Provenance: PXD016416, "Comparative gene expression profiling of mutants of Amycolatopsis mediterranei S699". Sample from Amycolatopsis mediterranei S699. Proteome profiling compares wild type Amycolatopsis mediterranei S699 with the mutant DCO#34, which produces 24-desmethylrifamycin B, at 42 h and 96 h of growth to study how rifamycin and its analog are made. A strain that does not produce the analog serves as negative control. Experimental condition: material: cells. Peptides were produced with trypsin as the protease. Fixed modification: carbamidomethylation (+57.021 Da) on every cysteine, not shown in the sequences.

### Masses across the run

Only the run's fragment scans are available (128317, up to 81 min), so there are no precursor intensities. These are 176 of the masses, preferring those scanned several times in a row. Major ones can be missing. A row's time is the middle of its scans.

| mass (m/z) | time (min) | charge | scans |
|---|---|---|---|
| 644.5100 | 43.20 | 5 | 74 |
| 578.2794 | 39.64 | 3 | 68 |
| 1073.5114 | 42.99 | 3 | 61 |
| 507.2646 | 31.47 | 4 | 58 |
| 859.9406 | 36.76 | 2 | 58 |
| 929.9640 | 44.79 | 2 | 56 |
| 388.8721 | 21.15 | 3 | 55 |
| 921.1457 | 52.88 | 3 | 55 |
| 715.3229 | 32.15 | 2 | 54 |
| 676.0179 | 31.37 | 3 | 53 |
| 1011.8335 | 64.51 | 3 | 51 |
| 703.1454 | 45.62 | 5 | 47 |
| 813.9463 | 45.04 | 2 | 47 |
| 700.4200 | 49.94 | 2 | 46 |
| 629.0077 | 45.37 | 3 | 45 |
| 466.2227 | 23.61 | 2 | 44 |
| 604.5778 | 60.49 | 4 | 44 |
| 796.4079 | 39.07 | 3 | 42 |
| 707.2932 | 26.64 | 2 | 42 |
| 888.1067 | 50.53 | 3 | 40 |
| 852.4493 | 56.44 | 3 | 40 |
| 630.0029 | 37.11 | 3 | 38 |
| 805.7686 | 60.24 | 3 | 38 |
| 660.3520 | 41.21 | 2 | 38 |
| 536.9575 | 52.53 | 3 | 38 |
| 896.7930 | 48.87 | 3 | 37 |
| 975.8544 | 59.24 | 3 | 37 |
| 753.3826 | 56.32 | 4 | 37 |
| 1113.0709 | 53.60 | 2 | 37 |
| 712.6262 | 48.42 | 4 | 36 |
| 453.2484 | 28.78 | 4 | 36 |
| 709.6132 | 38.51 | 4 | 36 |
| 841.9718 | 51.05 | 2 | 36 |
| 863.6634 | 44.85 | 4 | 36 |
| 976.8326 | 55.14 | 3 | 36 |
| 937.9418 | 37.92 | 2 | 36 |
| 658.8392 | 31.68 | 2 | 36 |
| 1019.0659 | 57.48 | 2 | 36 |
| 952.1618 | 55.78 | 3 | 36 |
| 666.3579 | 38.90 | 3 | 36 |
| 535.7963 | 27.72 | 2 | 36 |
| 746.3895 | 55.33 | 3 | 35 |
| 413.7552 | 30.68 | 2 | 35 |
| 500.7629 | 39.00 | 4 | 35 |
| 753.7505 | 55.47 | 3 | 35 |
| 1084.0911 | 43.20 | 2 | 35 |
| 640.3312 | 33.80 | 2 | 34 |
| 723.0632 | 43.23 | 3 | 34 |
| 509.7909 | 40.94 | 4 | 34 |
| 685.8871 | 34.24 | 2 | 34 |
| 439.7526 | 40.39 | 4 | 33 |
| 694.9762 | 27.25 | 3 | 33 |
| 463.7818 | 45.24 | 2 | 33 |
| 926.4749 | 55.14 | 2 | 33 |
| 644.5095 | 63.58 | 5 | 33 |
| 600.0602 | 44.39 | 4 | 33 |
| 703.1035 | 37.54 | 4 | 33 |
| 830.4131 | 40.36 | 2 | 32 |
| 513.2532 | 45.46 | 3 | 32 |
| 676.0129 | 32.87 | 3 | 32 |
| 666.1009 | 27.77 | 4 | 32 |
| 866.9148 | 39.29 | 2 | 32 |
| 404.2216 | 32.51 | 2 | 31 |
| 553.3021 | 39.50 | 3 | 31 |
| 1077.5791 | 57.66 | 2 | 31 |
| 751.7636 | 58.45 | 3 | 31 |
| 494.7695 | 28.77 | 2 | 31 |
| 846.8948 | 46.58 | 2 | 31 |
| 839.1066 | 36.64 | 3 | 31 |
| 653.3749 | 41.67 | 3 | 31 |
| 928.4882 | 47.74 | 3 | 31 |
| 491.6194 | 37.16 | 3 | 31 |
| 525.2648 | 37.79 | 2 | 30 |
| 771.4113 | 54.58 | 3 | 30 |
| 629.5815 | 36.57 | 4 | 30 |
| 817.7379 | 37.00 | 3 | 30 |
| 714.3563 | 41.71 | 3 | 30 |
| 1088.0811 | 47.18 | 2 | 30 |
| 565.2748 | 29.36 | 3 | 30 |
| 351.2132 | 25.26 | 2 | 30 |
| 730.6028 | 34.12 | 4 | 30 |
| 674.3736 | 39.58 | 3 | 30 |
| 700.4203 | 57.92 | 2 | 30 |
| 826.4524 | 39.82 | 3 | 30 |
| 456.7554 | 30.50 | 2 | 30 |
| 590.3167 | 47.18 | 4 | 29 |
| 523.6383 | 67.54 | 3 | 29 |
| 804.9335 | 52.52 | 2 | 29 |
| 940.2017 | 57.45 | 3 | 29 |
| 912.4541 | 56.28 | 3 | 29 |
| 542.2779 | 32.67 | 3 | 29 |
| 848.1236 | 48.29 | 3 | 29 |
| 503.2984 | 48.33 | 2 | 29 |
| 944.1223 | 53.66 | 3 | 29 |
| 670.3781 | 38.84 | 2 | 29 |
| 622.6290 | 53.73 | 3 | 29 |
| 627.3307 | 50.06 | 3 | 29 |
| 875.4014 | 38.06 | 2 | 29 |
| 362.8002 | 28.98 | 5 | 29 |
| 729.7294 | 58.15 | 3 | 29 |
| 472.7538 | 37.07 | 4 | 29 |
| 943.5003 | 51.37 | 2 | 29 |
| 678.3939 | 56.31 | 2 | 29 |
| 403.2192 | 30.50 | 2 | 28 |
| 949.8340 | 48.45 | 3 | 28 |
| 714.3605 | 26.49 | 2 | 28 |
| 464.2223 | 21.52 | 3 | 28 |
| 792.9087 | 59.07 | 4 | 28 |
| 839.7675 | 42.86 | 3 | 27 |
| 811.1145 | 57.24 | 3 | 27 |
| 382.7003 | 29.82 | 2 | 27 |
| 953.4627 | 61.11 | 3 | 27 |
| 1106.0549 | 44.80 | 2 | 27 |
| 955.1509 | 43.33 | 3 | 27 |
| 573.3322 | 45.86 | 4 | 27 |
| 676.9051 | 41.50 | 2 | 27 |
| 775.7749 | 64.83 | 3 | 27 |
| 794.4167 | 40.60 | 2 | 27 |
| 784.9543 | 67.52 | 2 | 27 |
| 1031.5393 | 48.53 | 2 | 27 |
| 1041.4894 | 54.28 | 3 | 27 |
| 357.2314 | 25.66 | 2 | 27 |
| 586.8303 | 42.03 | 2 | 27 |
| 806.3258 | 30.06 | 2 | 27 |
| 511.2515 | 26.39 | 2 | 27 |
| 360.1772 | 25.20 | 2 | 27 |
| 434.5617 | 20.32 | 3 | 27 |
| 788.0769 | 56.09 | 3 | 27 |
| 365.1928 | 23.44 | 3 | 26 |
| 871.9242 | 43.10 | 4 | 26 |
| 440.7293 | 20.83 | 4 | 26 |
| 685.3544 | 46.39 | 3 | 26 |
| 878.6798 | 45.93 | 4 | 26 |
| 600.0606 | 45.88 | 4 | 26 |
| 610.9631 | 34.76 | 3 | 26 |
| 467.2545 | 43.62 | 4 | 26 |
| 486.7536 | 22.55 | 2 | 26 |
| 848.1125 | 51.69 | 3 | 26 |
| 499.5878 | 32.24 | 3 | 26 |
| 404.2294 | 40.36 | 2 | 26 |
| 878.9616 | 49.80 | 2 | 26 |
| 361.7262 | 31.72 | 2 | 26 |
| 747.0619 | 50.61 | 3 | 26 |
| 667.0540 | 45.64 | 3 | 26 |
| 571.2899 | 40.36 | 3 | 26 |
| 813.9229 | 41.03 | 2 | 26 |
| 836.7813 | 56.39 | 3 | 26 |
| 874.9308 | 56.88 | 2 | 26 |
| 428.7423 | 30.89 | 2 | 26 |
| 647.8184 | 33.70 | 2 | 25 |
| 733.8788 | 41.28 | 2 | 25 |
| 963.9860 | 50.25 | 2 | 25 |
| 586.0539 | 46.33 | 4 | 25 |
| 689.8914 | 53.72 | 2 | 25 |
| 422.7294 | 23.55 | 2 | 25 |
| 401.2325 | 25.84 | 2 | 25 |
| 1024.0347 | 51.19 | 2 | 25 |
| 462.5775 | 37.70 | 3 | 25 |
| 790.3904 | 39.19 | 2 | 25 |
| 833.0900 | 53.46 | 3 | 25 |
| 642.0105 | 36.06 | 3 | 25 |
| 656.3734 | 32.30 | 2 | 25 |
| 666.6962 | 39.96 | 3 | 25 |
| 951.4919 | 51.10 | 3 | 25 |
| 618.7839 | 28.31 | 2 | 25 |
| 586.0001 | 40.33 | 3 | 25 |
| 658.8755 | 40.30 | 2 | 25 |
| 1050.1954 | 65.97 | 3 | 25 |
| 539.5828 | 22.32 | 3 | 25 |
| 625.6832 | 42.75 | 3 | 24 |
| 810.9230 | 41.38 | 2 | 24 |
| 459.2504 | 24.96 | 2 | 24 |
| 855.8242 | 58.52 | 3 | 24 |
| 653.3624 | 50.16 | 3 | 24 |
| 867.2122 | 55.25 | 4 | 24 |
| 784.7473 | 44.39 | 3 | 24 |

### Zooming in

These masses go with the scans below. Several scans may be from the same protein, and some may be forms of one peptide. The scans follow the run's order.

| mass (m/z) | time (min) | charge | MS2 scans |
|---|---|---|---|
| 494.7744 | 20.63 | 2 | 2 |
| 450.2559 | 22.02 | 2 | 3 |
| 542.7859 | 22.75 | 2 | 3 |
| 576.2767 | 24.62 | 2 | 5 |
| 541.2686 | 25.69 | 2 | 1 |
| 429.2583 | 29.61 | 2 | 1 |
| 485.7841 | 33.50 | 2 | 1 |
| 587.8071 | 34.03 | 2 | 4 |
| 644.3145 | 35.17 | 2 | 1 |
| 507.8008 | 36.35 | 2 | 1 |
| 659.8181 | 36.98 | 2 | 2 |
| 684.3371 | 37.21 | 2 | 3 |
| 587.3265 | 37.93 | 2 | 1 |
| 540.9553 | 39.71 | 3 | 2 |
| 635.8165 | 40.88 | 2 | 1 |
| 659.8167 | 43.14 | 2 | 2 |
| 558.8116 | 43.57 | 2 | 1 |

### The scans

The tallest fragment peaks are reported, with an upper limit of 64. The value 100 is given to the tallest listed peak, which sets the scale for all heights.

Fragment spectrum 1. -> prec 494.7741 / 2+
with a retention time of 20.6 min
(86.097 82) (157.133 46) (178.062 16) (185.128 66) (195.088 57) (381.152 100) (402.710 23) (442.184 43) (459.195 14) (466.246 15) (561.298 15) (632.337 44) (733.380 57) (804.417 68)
Proposed peptides:
1. LAATAEEKR [0.99]
Protein: ABC transport system ATP-binding protein (RAM_42340, A0A9R0UDJ1)
Fragment ions: 86.097 (L/I immonium) | 804.417 (y7+) | 185.128 (b2+) | 733.380 (y6+) | 157.133 (a2+) | 632.337 (y5+) | 402.710 (y7++) | 561.298 (y4+)

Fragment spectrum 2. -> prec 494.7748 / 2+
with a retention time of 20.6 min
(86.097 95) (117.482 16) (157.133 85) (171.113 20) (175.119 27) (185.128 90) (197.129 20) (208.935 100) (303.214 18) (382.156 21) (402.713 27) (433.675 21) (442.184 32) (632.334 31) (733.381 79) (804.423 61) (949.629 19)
The same precursor as scan 1 and at about the same time. The peaks in common include that scan's b2+, y5+, y6+, y7+ and y7++.
Proposed peptides:
1. LAATAEEKR [0.99]
Protein: ABC transport system ATP-binding protein (RAM_42340, A0A9R0UDJ1)
Fragment ions: 86.097 (L/I immonium) | 185.128 (b2+) | 157.133 (a2+) | 733.381 (y6+) | 804.423 (y7+) | 632.334 (y5+) | 402.713 (y7++) | 175.119 (y1+) | 303.214 (y2+)

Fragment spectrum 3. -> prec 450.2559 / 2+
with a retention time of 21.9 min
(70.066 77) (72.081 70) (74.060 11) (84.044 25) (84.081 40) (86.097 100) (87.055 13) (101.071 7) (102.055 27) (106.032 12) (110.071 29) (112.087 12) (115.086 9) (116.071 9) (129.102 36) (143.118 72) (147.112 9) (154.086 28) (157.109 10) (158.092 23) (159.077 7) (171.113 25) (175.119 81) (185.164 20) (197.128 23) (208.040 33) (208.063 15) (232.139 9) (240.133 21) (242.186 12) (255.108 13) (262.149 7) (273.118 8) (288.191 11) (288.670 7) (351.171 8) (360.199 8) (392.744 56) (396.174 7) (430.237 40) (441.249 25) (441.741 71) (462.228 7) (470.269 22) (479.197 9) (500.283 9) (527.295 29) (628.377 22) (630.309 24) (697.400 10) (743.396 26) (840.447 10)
Proposed peptides:
1. RLAEGPTR [0.99]
Protein: Enoyl-CoA hydratase (RAM_25700, A0A9R0UAD1)
Fragment ions: 86.097 (L/I immonium) | 175.119 (y1+) | 70.066 (P immonium) | 441.741 (p-NH3++) | 430.237 (y4+) | 527.295 (b5+) | 102.055 (E immonium) | 743.396 (y7+) | 441.249 (p-H2O++) | 84.044 (E-H2O immonium) | 630.309 (y6+) | 158.092 (y1-NH3+) | 470.269 (b4+) | 112.087 (R-NH3 immonium) | 74.060 (T immonium) | 157.109 (y1-H2O+)

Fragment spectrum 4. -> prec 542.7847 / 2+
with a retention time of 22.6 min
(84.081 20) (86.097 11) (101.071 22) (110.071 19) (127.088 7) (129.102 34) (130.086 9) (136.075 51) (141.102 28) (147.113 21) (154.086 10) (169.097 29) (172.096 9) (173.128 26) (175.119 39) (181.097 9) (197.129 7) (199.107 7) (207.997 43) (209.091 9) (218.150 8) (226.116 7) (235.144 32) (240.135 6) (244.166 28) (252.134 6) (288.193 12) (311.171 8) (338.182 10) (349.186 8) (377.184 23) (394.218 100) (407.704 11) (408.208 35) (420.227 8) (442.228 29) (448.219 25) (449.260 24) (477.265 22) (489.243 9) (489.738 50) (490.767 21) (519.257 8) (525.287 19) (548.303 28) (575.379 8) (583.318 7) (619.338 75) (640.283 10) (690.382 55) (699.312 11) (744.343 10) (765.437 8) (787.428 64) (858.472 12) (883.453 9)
Proposed peptides:
1. EPAPAAASTAAK [0.99]
Protein: ABC transport system ATP-binding protein (RAM_42340, A0A9R0UDJ1)
Fragment ions: 394.218 (y9++) | 619.338 (y7+) | 787.428 (y9+) | 690.382 (y8+) | 129.102 (y1-H2O+) | 548.303 (y6+) | 448.219 (b5-H2O+) | 377.184 (b4-H2O+) | 477.265 (y5+) | 147.113 (y1+) | 84.081 (K-NH3 immonium) | 858.472 (y10+) | 209.091 (b2-H2O+) | 130.086 (y1-NH3+) | 519.257 (b6-H2O+) | 218.150 (y2+) | 311.171 (APAA internal) | 199.107 (a2+) | 240.135 (APA internal)

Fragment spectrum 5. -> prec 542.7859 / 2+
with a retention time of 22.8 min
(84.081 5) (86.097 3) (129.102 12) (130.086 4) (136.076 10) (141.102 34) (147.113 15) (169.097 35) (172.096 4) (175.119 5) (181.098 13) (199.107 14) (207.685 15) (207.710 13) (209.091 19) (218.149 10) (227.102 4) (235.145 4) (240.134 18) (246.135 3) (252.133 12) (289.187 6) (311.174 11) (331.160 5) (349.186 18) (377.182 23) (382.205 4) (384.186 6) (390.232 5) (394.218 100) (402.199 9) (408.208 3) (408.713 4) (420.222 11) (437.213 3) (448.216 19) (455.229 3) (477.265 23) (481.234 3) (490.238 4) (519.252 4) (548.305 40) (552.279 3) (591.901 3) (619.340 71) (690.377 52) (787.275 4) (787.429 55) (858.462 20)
Same precursor as scan 4 and at about the same time. Recurring here: scan 4's y2+, y5+, y6+, y7+, y8+, y9+, y9++ and y10+.
Proposed peptides:
1. EPAPAAASTAAK [0.99]
Protein: ABC transport system ATP-binding protein (RAM_42340, A0A9R0UDJ1)
Fragment ions: 394.218 (y9++) | 619.340 (y7+) | 787.429 (y9+) | 690.377 (y8+) | 548.305 (y6+) | 169.097 (PA internal) | 141.102 (PA-CO internal) | 477.265 (y5+) | 377.182 (b4-H2O+) | 858.462 (y10+) | 448.216 (b5-H2O+) | 209.091 (b2-H2O+) | 240.134 (APA internal) | 147.113 (y1+) | 199.107 (a2+) | 129.102 (y1-H2O+) | 218.149 (y2+) | 289.187 (y3+) | 84.081 (K-NH3 immonium) | 331.160 (AAST internal) | 390.232 (y4+) | 519.252 (b6-H2O+) | 227.102 (b2+) | 130.086 (y1-NH3+)

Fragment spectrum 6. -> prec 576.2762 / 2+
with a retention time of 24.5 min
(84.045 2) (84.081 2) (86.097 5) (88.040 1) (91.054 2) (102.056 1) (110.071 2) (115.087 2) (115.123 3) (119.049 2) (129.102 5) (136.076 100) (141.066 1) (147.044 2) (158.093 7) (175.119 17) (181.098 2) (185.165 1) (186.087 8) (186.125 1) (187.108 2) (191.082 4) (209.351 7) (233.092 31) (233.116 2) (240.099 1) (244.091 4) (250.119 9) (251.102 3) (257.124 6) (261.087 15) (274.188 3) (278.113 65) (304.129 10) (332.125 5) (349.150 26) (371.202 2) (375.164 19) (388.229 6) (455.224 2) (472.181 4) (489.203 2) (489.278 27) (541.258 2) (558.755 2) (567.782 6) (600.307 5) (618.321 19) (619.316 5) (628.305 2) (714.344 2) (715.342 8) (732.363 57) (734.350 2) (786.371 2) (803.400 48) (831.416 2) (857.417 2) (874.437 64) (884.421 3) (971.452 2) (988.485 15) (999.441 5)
Proposed peptides:
1. YNAANETNVR [0.99]
Protein: PPE family domain-containing protein (RAM_25295, A0A9R0NZM1)
Fragment ions: 136.076 (Y immonium) | 278.113 (b2+) | 874.437 (y8+) | 732.363 (y6+) | 803.400 (y7+) | 489.278 (y4+) | 349.150 (b3+) | 618.321 (y5+) | 175.119 (y1+) | 261.087 (b2-NH3+) | 988.485 (y9+) | 250.119 (a2+) | 715.342 (y6-NH3+) | 186.087 (NA internal) | 158.093 (y1-NH3+) | 257.124 (NAA internal) | 388.229 (y3+) | 600.307 (y5-H2O+) | 332.125 (b3-NH3+) | 244.091 (NE internal) | 274.188 (y2+) | 971.452 (y9-NH3+) | 84.045 (E-H2O immonium) | 371.202 (y3-NH3+) | 857.417 (y8-NH3+) | 786.371 (y7-NH3+) | 102.056 (E immonium)

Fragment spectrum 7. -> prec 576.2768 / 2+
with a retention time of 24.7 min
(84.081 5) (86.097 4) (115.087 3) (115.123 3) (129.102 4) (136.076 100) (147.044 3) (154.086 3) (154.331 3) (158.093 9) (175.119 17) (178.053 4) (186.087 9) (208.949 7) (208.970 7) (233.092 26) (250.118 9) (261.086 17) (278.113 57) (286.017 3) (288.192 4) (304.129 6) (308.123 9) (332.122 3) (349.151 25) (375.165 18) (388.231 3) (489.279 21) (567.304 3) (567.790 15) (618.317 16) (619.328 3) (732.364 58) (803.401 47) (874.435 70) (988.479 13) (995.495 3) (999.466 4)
Same precursor as scan 6 and at about the same time. The peaks in common include that scan's y1+, y3+, y4+, y5+, y6+, y7+, y8+ and y9+.
Proposed peptides:
1. YNAANETNVR [0.99]
Protein: PPE family domain-containing protein (RAM_25295, A0A9R0NZM1)
Fragment ions: 136.076 (Y immonium) | 874.435 (y8+) | 732.364 (y6+) | 278.113 (b2+) | 803.401 (y7+) | 349.151 (b3+) | 489.279 (y4+) | 261.086 (b2-NH3+) | 175.119 (y1+) | 618.317 (y5+) | 988.479 (y9+) | 186.087 (NA internal) | 250.118 (a2+) | 158.093 (y1-NH3+) | 388.231 (y3+) | 332.122 (b3-NH3+)

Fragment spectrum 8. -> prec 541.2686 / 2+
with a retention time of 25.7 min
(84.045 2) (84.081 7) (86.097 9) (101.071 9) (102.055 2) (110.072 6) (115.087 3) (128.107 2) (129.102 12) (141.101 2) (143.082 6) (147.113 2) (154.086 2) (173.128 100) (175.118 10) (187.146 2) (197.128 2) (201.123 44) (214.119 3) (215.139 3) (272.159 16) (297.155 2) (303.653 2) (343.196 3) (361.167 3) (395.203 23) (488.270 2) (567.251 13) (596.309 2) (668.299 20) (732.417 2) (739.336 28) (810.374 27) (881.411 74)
Proposed peptides:
1. TVAAATGDGYR [0.99]
Protein: glycogen phosphorylase (RAM_08145, A0A9R0U6Y6)
Fragment ions: 173.128 (a2+) | 881.411 (y9+) | 201.123 (b2+) | 739.336 (y7+) | 810.374 (y8+) | 395.203 (y3+) | 668.299 (y6+) | 272.159 (b3+) | 567.251 (y5+) | 175.118 (y1+) | 143.082 (AA internal) | 115.087 (AA-CO internal) | 214.119 (AAA internal) | 343.196 (b4+) | 361.167 (y7-H2O++)

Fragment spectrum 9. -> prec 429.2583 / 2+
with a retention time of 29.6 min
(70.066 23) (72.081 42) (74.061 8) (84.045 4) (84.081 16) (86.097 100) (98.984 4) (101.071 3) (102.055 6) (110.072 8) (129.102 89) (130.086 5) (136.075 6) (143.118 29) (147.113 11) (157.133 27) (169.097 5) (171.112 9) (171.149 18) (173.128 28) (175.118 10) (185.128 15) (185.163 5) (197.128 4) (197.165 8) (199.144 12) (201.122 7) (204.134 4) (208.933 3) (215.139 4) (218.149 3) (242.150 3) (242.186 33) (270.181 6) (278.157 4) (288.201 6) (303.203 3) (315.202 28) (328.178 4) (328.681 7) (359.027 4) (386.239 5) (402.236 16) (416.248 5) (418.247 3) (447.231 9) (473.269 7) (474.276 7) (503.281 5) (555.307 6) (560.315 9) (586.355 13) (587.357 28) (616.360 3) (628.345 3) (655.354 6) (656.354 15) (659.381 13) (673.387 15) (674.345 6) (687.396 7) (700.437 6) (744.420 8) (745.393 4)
Proposed peptides:
1. LAGLTPSAK [0.98]
Protein: FAD-dependent oxidoreductase (RAM_00990, A0A9R0NQD1)
Fragment ions: 86.097 (L/I immonium) | 129.102 (y1-H2O+) | 157.133 (a2+) | 70.066 (P immonium) | 84.081 (K-NH3 immonium) | 402.236 (y4+) | 656.354 (y7-NH3+) | 673.387 (y7+) | 185.128 (b2+) | 147.113 (y1+) | 74.061 (T immonium) | 744.420 (y8+) | 201.122 (y2-NH3+) | 328.681 (y7-NH3++) | 503.281 (y5+) | 130.086 (y1-NH3+) | 218.149 (y2+) | 242.150 (b3+) | 616.360 (y6+)

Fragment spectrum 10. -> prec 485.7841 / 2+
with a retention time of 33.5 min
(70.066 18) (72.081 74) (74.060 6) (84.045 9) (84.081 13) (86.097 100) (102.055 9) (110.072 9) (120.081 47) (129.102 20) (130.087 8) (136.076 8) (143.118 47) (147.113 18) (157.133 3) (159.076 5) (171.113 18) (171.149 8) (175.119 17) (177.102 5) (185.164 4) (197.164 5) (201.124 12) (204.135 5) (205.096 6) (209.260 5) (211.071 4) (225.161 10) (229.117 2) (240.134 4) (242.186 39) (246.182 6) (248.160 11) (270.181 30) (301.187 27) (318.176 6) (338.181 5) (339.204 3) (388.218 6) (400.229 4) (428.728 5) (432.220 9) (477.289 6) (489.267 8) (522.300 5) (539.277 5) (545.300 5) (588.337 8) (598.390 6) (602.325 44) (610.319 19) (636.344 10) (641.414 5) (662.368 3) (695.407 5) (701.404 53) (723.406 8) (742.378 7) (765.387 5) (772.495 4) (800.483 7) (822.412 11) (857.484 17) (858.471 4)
Proposed peptides:
1. IGVVGLNGGGK [0.90]
Protein: ABC transport system ATP-binding protein (RAM_42340, A0A9R0UDJ1)
Fragment ions: 86.097 (L/I immonium) | 72.081 (V immonium) | 143.118 (a2+) | 602.325 (y7+) | 242.186 (a3+) | 270.181 (b3+) | 129.102 (y1-H2O+) | 147.113 (y1+) | 171.113 (b2+) | 857.484 (y10+) | 84.081 (K-NH3 immonium) | 432.220 (y5+) | 130.087 (y1-NH3+) | 318.176 (y4+) | 545.300 (y6+) | 204.135 (y2+)

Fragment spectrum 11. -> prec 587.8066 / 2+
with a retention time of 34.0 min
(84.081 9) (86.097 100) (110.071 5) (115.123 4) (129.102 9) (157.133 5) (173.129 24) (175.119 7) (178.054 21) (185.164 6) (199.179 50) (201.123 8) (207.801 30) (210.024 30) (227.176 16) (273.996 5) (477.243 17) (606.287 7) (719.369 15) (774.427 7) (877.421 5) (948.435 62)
Proposed peptides:
1. LLGGDIEGSTGR [0.90]
Protein: ABC transport system ATP-binding protein (RAM_42340, A0A9R0UDJ1)
Fragment ions: 86.097 (L/I immonium) | 948.435 (y10+) | 199.179 (a2+) | 477.243 (y5+) | 227.176 (b2+) | 719.369 (y7+) | 175.119 (y1+) | 606.287 (y6+)

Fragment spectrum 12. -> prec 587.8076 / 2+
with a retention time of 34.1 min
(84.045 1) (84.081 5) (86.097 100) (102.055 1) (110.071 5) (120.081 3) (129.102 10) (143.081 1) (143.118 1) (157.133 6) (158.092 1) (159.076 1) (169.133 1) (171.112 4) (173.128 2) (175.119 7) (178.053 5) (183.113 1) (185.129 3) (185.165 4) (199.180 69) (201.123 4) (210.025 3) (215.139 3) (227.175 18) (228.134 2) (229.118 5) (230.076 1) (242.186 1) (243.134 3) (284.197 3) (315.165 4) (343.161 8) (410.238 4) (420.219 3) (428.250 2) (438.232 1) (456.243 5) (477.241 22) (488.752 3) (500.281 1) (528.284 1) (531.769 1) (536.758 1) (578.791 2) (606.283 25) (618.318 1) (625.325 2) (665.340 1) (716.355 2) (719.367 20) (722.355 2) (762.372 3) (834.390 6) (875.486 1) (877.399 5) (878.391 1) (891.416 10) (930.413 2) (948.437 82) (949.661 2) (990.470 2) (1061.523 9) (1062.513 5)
The same precursor as scan 11 and at about the same time. The peaks in common include that scan's b2+, y1+, y5+, y6+, y7+ and y10+.
Proposed peptides:
1. LLGGDIEGSTGR [0.99]
Protein: ABC transport system ATP-binding protein (RAM_42340, A0A9R0UDJ1)
Fragment ions: 86.097 (L/I immonium) | 948.437 (y10+) | 199.180 (a2+) | 606.283 (y6+) | 477.241 (y5+) | 719.367 (y7+) | 227.175 (b2+) | 891.416 (y9+) | 1061.523 (y11+) | 343.161 (LGGD internal) | 175.119 (y1+) | 834.390 (y8+) | 229.118 (DI internal) | 456.243 (b5+) | 201.123 (DI-CO internal) | 171.112 (LG internal) | 243.134 (IE internal) | 420.219 (y4+) | 215.139 (IE-CO internal) | 284.197 (b3+) | 428.250 (a5+) | 228.134 (LGG internal) | 102.055 (E immonium) | 438.232 (b5-H2O+) | 143.118 (LG-CO internal) | 84.045 (E-H2O immonium) | 158.092 (y1-NH3+) | 230.076 (GGD internal) | 159.076 (TG internal)

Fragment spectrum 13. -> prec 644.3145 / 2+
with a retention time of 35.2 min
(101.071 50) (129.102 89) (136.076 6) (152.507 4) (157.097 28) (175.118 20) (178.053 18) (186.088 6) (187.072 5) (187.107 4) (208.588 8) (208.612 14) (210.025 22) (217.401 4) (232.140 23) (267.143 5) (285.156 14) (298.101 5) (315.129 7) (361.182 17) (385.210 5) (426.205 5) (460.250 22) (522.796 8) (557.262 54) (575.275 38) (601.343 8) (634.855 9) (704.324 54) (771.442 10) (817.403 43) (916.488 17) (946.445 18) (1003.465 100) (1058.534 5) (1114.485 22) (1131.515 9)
Proposed peptides:
1. GVQGEIEDVEGR [0.99]
Protein: ABC transport system ATP-binding protein (RAM_42340, A0A9R0UDJ1)
Fragment ions: 1003.465 (y9+) | 129.102 (a2+) | 704.324 (y6+) | 557.262 (y5-H2O+) | 101.071 (Q immonium) | 817.403 (y7+) | 575.275 (y5+) | 157.097 (b2+) | 232.140 (y2+) | 460.250 (y4+) | 175.118 (y1+) | 946.445 (y8+) | 361.182 (y3+) | 285.156 (b3+) | 1131.515 (y10+) | 315.129 (QGE internal) | 186.088 (QG internal) | 267.143 (b3-H2O+) | 187.072 (GE internal)

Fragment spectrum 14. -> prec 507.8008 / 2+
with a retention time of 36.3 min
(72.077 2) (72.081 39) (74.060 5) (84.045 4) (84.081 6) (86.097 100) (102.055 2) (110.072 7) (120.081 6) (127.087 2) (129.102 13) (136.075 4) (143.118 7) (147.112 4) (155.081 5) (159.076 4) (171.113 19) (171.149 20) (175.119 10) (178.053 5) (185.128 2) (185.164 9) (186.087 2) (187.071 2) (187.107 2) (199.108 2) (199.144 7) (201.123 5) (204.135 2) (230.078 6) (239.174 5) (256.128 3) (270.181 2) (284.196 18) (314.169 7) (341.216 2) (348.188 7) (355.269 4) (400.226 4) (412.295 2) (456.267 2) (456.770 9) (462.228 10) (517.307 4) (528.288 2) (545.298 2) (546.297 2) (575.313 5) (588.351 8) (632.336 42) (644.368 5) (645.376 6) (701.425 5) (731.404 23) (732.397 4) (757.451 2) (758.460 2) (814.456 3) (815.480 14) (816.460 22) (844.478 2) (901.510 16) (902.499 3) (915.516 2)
Proposed peptides:
1. IGLVGINGSGK [0.99]
Protein: ABC transport system ATP-binding protein (RAM_42340, A0A9R0UDJ1)
Fragment ions: 86.097 (L/I immonium) | 632.336 (y7+) | 72.081 (V immonium) | 731.404 (y8+) | 171.113 (b2+) | 284.196 (b3+) | 901.510 (y10+) | 129.102 (y1-H2O+) | 462.228 (y5+) | 348.188 (y4+) | 143.118 (a2+) | 84.081 (K-NH3 immonium) | 575.313 (y6+) | 147.112 (y1+) | 204.135 (y2+) | 187.107 (y2-NH3+) | 270.181 (GLV internal)

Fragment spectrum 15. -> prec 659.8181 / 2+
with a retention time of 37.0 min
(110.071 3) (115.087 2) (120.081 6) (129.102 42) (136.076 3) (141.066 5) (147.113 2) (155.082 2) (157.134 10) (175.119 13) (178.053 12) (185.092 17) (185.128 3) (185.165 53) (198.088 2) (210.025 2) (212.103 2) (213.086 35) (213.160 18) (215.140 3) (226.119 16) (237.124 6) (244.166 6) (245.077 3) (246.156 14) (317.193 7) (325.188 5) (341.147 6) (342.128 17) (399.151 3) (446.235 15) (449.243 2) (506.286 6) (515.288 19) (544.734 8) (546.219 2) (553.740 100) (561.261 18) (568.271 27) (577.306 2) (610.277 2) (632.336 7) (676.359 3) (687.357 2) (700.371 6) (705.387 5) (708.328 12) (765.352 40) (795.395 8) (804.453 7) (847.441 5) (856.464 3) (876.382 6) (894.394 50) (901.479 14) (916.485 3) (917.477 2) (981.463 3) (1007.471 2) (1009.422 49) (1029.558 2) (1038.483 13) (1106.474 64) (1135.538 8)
Proposed peptides:
1. VLPDEGFDEAAR [0.99]
Protein: Enoyl-CoA hydratase (RAM_25700, A0A9R0UAD1)
Fragment ions: 553.740 (y10++) | 1106.474 (y10+) | 185.165 (a2+) | 894.394 (y8+) | 1009.422 (y9+) | 765.352 (y7+) | 213.086 (PD internal) | 561.261 (y5+) | 213.160 (b2+) | 342.128 (PDE internal) | 185.092 (PD-CO internal) | 446.235 (y4+) | 246.156 (y2+) | 175.119 (y1+) | 708.328 (y6+) | 544.734 (y10-H2O++) | 317.193 (y3+) | 120.081 (F immonium) | 876.382 (y8-H2O+) | 399.151 (PDEG internal) | 245.077 (DE internal) | 610.277 (y11++) | 546.219 (PDEGF internal)
Probably mixed in: AIPGGEYALSDAR, 2+, precursor 660.33. Ions: 185.128 (b2+) | 632.336 (y6+) | 795.395 (y7+) | 981.463 (y9+) | 1038.483 (y10+) | 1135.538 (y11+)

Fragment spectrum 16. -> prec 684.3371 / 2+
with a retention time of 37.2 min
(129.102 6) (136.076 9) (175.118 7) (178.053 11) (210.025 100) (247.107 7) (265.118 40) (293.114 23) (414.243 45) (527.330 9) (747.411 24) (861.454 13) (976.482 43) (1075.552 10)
Proposed peptides:
1. EYVDNGYLPAAR [0.90]
Protein: glycogen phosphorylase (RAM_08145, A0A9R0U6Y6)
Fragment ions: 414.243 (y4+) | 976.482 (y9+) | 265.118 (a2+) | 747.411 (y7+) | 293.114 (b2+) | 861.454 (y8+) | 1075.552 (y10+) | 527.330 (y5+) | 136.076 (Y immonium) | 175.118 (y1+)

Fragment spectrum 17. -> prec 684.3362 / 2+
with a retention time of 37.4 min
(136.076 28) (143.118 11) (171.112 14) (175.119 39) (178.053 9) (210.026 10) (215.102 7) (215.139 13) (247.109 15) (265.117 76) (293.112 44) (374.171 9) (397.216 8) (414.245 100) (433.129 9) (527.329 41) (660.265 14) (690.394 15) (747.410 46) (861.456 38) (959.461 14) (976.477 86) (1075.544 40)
The same precursor as scan 16 and at about the same time. Recurring here: that scan's b2+, y1+, y4+, y5+, y7+, y8+, y9+ and y10+.
Proposed peptides:
1. EYVDNGYLPAAR [0.99]
Protein: glycogen phosphorylase (RAM_08145, A0A9R0U6Y6)
Fragment ions: 414.245 (y4+) | 976.477 (y9+) | 265.117 (a2+) | 747.410 (y7+) | 293.112 (b2+) | 527.329 (y5+) | 1075.544 (y10+) | 175.119 (y1+) | 861.456 (y8+) | 136.076 (Y immonium) | 690.394 (y6+) | 660.265 (b6-H2O+) | 959.461 (y9-NH3+) | 374.171 (b3-H2O+) | 397.216 (y4-NH3+) | 215.102 (VD internal)

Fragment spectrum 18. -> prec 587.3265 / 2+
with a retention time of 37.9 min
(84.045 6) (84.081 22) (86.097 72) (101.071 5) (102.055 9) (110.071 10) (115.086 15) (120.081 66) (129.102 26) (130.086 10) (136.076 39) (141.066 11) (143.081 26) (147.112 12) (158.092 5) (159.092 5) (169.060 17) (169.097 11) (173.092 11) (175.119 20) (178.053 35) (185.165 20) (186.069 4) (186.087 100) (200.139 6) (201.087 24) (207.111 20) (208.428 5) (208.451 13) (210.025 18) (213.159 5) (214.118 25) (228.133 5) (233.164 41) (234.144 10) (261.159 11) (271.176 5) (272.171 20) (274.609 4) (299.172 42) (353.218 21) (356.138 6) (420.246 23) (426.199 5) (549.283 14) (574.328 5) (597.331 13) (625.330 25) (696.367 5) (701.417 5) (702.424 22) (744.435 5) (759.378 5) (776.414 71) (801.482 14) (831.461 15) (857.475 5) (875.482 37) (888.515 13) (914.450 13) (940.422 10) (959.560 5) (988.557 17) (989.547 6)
Proposed peptides:
1. ANLVNLESVSK [0.99]
Protein: ABC transport system ATP-binding protein (RAM_42340, A0A9R0UDJ1)
Fragment ions: 186.087 (b2+) | 86.097 (L/I immonium) | 776.414 (y7+) | 299.172 (b3+) | 875.482 (y8+) | 129.102 (y1-H2O+) | 420.246 (y4+) | 84.081 (K-NH3 immonium) | 169.060 (b2-NH3+) | 988.557 (y9+) | 549.283 (y5+) | 147.112 (y1+) | 234.144 (y2+) | 130.086 (y1-NH3+) | 102.055 (E immonium) | 84.045 (E-H2O immonium) | 759.378 (y7-NH3+) | 158.092 (a2+) | 857.475 (y8-H2O+) | 271.176 (a3+)

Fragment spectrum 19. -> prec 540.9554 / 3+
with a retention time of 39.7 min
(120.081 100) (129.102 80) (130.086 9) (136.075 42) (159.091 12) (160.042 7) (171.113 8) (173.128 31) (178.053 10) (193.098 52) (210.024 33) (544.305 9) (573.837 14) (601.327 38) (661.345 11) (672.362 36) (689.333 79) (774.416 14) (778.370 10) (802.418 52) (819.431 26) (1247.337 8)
Proposed peptides: no confident match

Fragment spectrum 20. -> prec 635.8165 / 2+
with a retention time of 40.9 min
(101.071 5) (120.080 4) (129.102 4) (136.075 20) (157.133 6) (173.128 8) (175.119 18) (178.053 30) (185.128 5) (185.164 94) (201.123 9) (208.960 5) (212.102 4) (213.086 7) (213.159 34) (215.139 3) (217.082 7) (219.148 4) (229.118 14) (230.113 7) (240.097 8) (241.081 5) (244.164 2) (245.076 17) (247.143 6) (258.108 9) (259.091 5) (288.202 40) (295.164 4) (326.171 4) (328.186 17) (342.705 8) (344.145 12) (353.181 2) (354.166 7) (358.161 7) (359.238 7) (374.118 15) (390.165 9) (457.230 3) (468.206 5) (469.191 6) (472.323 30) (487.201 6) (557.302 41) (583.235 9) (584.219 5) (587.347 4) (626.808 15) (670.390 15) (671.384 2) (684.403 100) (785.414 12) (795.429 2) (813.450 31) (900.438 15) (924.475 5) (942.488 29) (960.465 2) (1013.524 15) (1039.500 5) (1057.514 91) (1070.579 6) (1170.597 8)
Proposed peptides:
1. QELDDLPGDLR [0.99]
Protein: ABC transport system ATP-binding protein (RAM_42340, A0A9R0UDJ1)
Fragment ions: 557.302 (y5+) | 288.202 (y2+) | 175.119 (y1+) | 626.808 (p-H2O++) | 1013.524 (y9+) | 670.390 (y6+) | 900.438 (y8+) | 344.145 (LDD internal) | 785.414 (y7+) | 258.108 (b2+) | 583.235 (b5-H2O+) | 240.097 (b2-H2O+) | 230.113 (a2+) | 354.166 (b3-NH3+) | 358.161 (ELD internal) | 469.191 (b4-NH3+) | 584.219 (b5-NH3+) | 241.081 (b2-NH3+) | 101.071 (a1+) | 468.206 (b4-H2O+) | 326.171 (DLP internal) | 353.181 (b3-H2O+)
Probably mixed in: VLDEEPDLALR, 2+, precursor 635.34. Ions: 213.159 (b2+) | 328.186 (b3+) | 359.238 (y3+) | 457.230 (b4+) | 472.323 (y4+) | 587.347 (y5+) | 684.403 (y6+) | 813.450 (y7+) | 942.488 (y8+) | 1057.514 (y9+) | 1170.597 (y10+)

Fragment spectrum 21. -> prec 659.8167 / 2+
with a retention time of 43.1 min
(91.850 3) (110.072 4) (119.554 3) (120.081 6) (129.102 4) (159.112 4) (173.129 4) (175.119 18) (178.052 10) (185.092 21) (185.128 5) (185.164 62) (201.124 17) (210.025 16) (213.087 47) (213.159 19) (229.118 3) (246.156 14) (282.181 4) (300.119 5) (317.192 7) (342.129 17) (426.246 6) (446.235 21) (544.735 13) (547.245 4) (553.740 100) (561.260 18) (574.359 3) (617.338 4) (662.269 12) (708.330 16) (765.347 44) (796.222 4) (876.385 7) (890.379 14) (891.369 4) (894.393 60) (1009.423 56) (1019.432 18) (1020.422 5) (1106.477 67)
Same precursor as scan 15, but 6 min later. Shared peaks include scan 15's y4+, y5+, y6+, y7+, y8+, y9+, y10+ and y10++.
Proposed peptides:
1. VLPDEGFDEAAR [0.99]
Protein: Enoyl-CoA hydratase (RAM_25700, A0A9R0UAD1)
Fragment ions: 553.740 (y10++) | 1106.477 (y10+) | 185.164 (a2+) | 894.393 (y8+) | 1009.423 (y9+) | 213.087 (PD internal) | 765.347 (y7+) | 185.092 (PD-CO internal) | 446.235 (y4+) | 213.159 (b2+) | 561.260 (y5+) | 175.119 (y1+) | 342.129 (PDE internal) | 708.330 (y6+) | 246.156 (y2+) | 544.735 (y10-H2O++) | 317.192 (y3+) | 876.385 (y8-H2O+) | 120.081 (F immonium)

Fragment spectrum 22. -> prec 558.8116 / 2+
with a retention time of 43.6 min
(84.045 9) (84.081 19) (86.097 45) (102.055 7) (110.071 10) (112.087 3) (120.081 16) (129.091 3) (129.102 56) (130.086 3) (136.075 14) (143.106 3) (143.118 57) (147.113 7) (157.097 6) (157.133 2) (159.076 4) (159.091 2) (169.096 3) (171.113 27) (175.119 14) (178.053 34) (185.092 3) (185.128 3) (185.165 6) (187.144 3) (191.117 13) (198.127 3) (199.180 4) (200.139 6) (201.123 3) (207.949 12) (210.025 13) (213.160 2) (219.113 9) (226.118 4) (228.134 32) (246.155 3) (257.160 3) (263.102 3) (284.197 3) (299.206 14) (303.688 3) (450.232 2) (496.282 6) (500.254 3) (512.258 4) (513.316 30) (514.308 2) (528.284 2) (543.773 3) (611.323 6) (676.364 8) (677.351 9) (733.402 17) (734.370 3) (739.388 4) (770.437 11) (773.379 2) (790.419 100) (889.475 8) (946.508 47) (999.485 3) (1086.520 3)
Proposed peptides:
1. AVGVGGYPQLR [0.99]
Protein: RpiR family transcriptional regulator (RAM_45210, A0A9R0P758)
Fragment ions: 790.419 (y7+) | 143.118 (a2+) | 129.102 (VG-CO internal) | 946.508 (y9+) | 86.097 (L/I immonium) | 228.134 (b3+) | 513.316 (y4+) | 171.113 (b2+) | 733.402 (y6+) | 175.119 (y1+) | 136.075 (Y immonium) | 84.045 (Q-NH3 immonium) | 496.282 (y4-NH3+) | 157.097 (VG internal) | 200.139 (a3+) | 226.118 (PQ internal) | 112.087 (R-NH3 immonium)

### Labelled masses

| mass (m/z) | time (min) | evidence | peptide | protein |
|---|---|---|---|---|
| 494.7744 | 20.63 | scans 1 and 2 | LAATAEEKR | ABC transport system ATP-binding protein (A0A9R0UDJ1) |
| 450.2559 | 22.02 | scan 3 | RLAEGPTR | Enoyl-CoA hydratase (A0A9R0UAD1) |
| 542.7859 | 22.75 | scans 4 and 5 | EPAPAAASTAAK | ABC transport system ATP-binding protein (A0A9R0UDJ1) |
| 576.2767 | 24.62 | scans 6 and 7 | YNAANETNVR | PPE family domain-containing protein (A0A9R0NZM1) |
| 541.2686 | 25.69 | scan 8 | TVAAATGDGYR | glycogen phosphorylase (A0A9R0U6Y6) |
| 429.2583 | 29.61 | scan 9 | LAGLTPSAK | FAD-dependent oxidoreductase (A0A9R0NQD1) |
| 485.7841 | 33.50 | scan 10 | IGVVGLNGGGK | ABC transport system ATP-binding protein (A0A9R0UDJ1) |
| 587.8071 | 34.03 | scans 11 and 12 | LLGGDIEGSTGR | ABC transport system ATP-binding protein (A0A9R0UDJ1) |
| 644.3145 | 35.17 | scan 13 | GVQGEIEDVEGR | ABC transport system ATP-binding protein (A0A9R0UDJ1) |
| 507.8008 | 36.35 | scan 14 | IGLVGINGSGK | ABC transport system ATP-binding protein (A0A9R0UDJ1) |
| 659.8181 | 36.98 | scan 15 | VLPDEGFDEAAR | Enoyl-CoA hydratase (A0A9R0UAD1) |
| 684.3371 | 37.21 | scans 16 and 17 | EYVDNGYLPAAR | glycogen phosphorylase (A0A9R0U6Y6) |
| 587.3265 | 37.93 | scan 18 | ANLVNLESVSK | ABC transport system ATP-binding protein (A0A9R0UDJ1) |
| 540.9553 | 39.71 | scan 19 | no label | - |
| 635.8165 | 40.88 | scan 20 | QELDDLPGDLR | ABC transport system ATP-binding protein (A0A9R0UDJ1) |
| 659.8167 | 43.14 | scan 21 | VLPDEGFDEAAR | Enoyl-CoA hydratase (A0A9R0UAD1) |
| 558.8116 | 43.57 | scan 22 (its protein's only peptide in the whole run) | AVGVGGYPQLR | RpiR family transcriptional regulator (A0A9R0P758) (rests on one peptide) |

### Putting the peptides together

- Scans 1, 2, 4, 5, 10, 11, 12, 13, 14, 18 and 20: 8 peptides of ABC transport system ATP-binding protein (RAM_42340, A0A9R0UDJ1). These scans cover residues 2-12, 33-43, 219-227, 313-323, 329-340, 354-364, 500-511 and 568-579 of its 588 residues.
- Scans 3, 15 and 21: 2 peptides of Enoyl-CoA hydratase (RAM_25700, A0A9R0UAD1). These scans cover residues 181-192 and 197-204 of its 261 residues.
- Scans 8, 16 and 17: 2 peptides of glycogen phosphorylase (RAM_08145, A0A9R0U6Y6). These scans cover residues 696-718 of its 842 residues.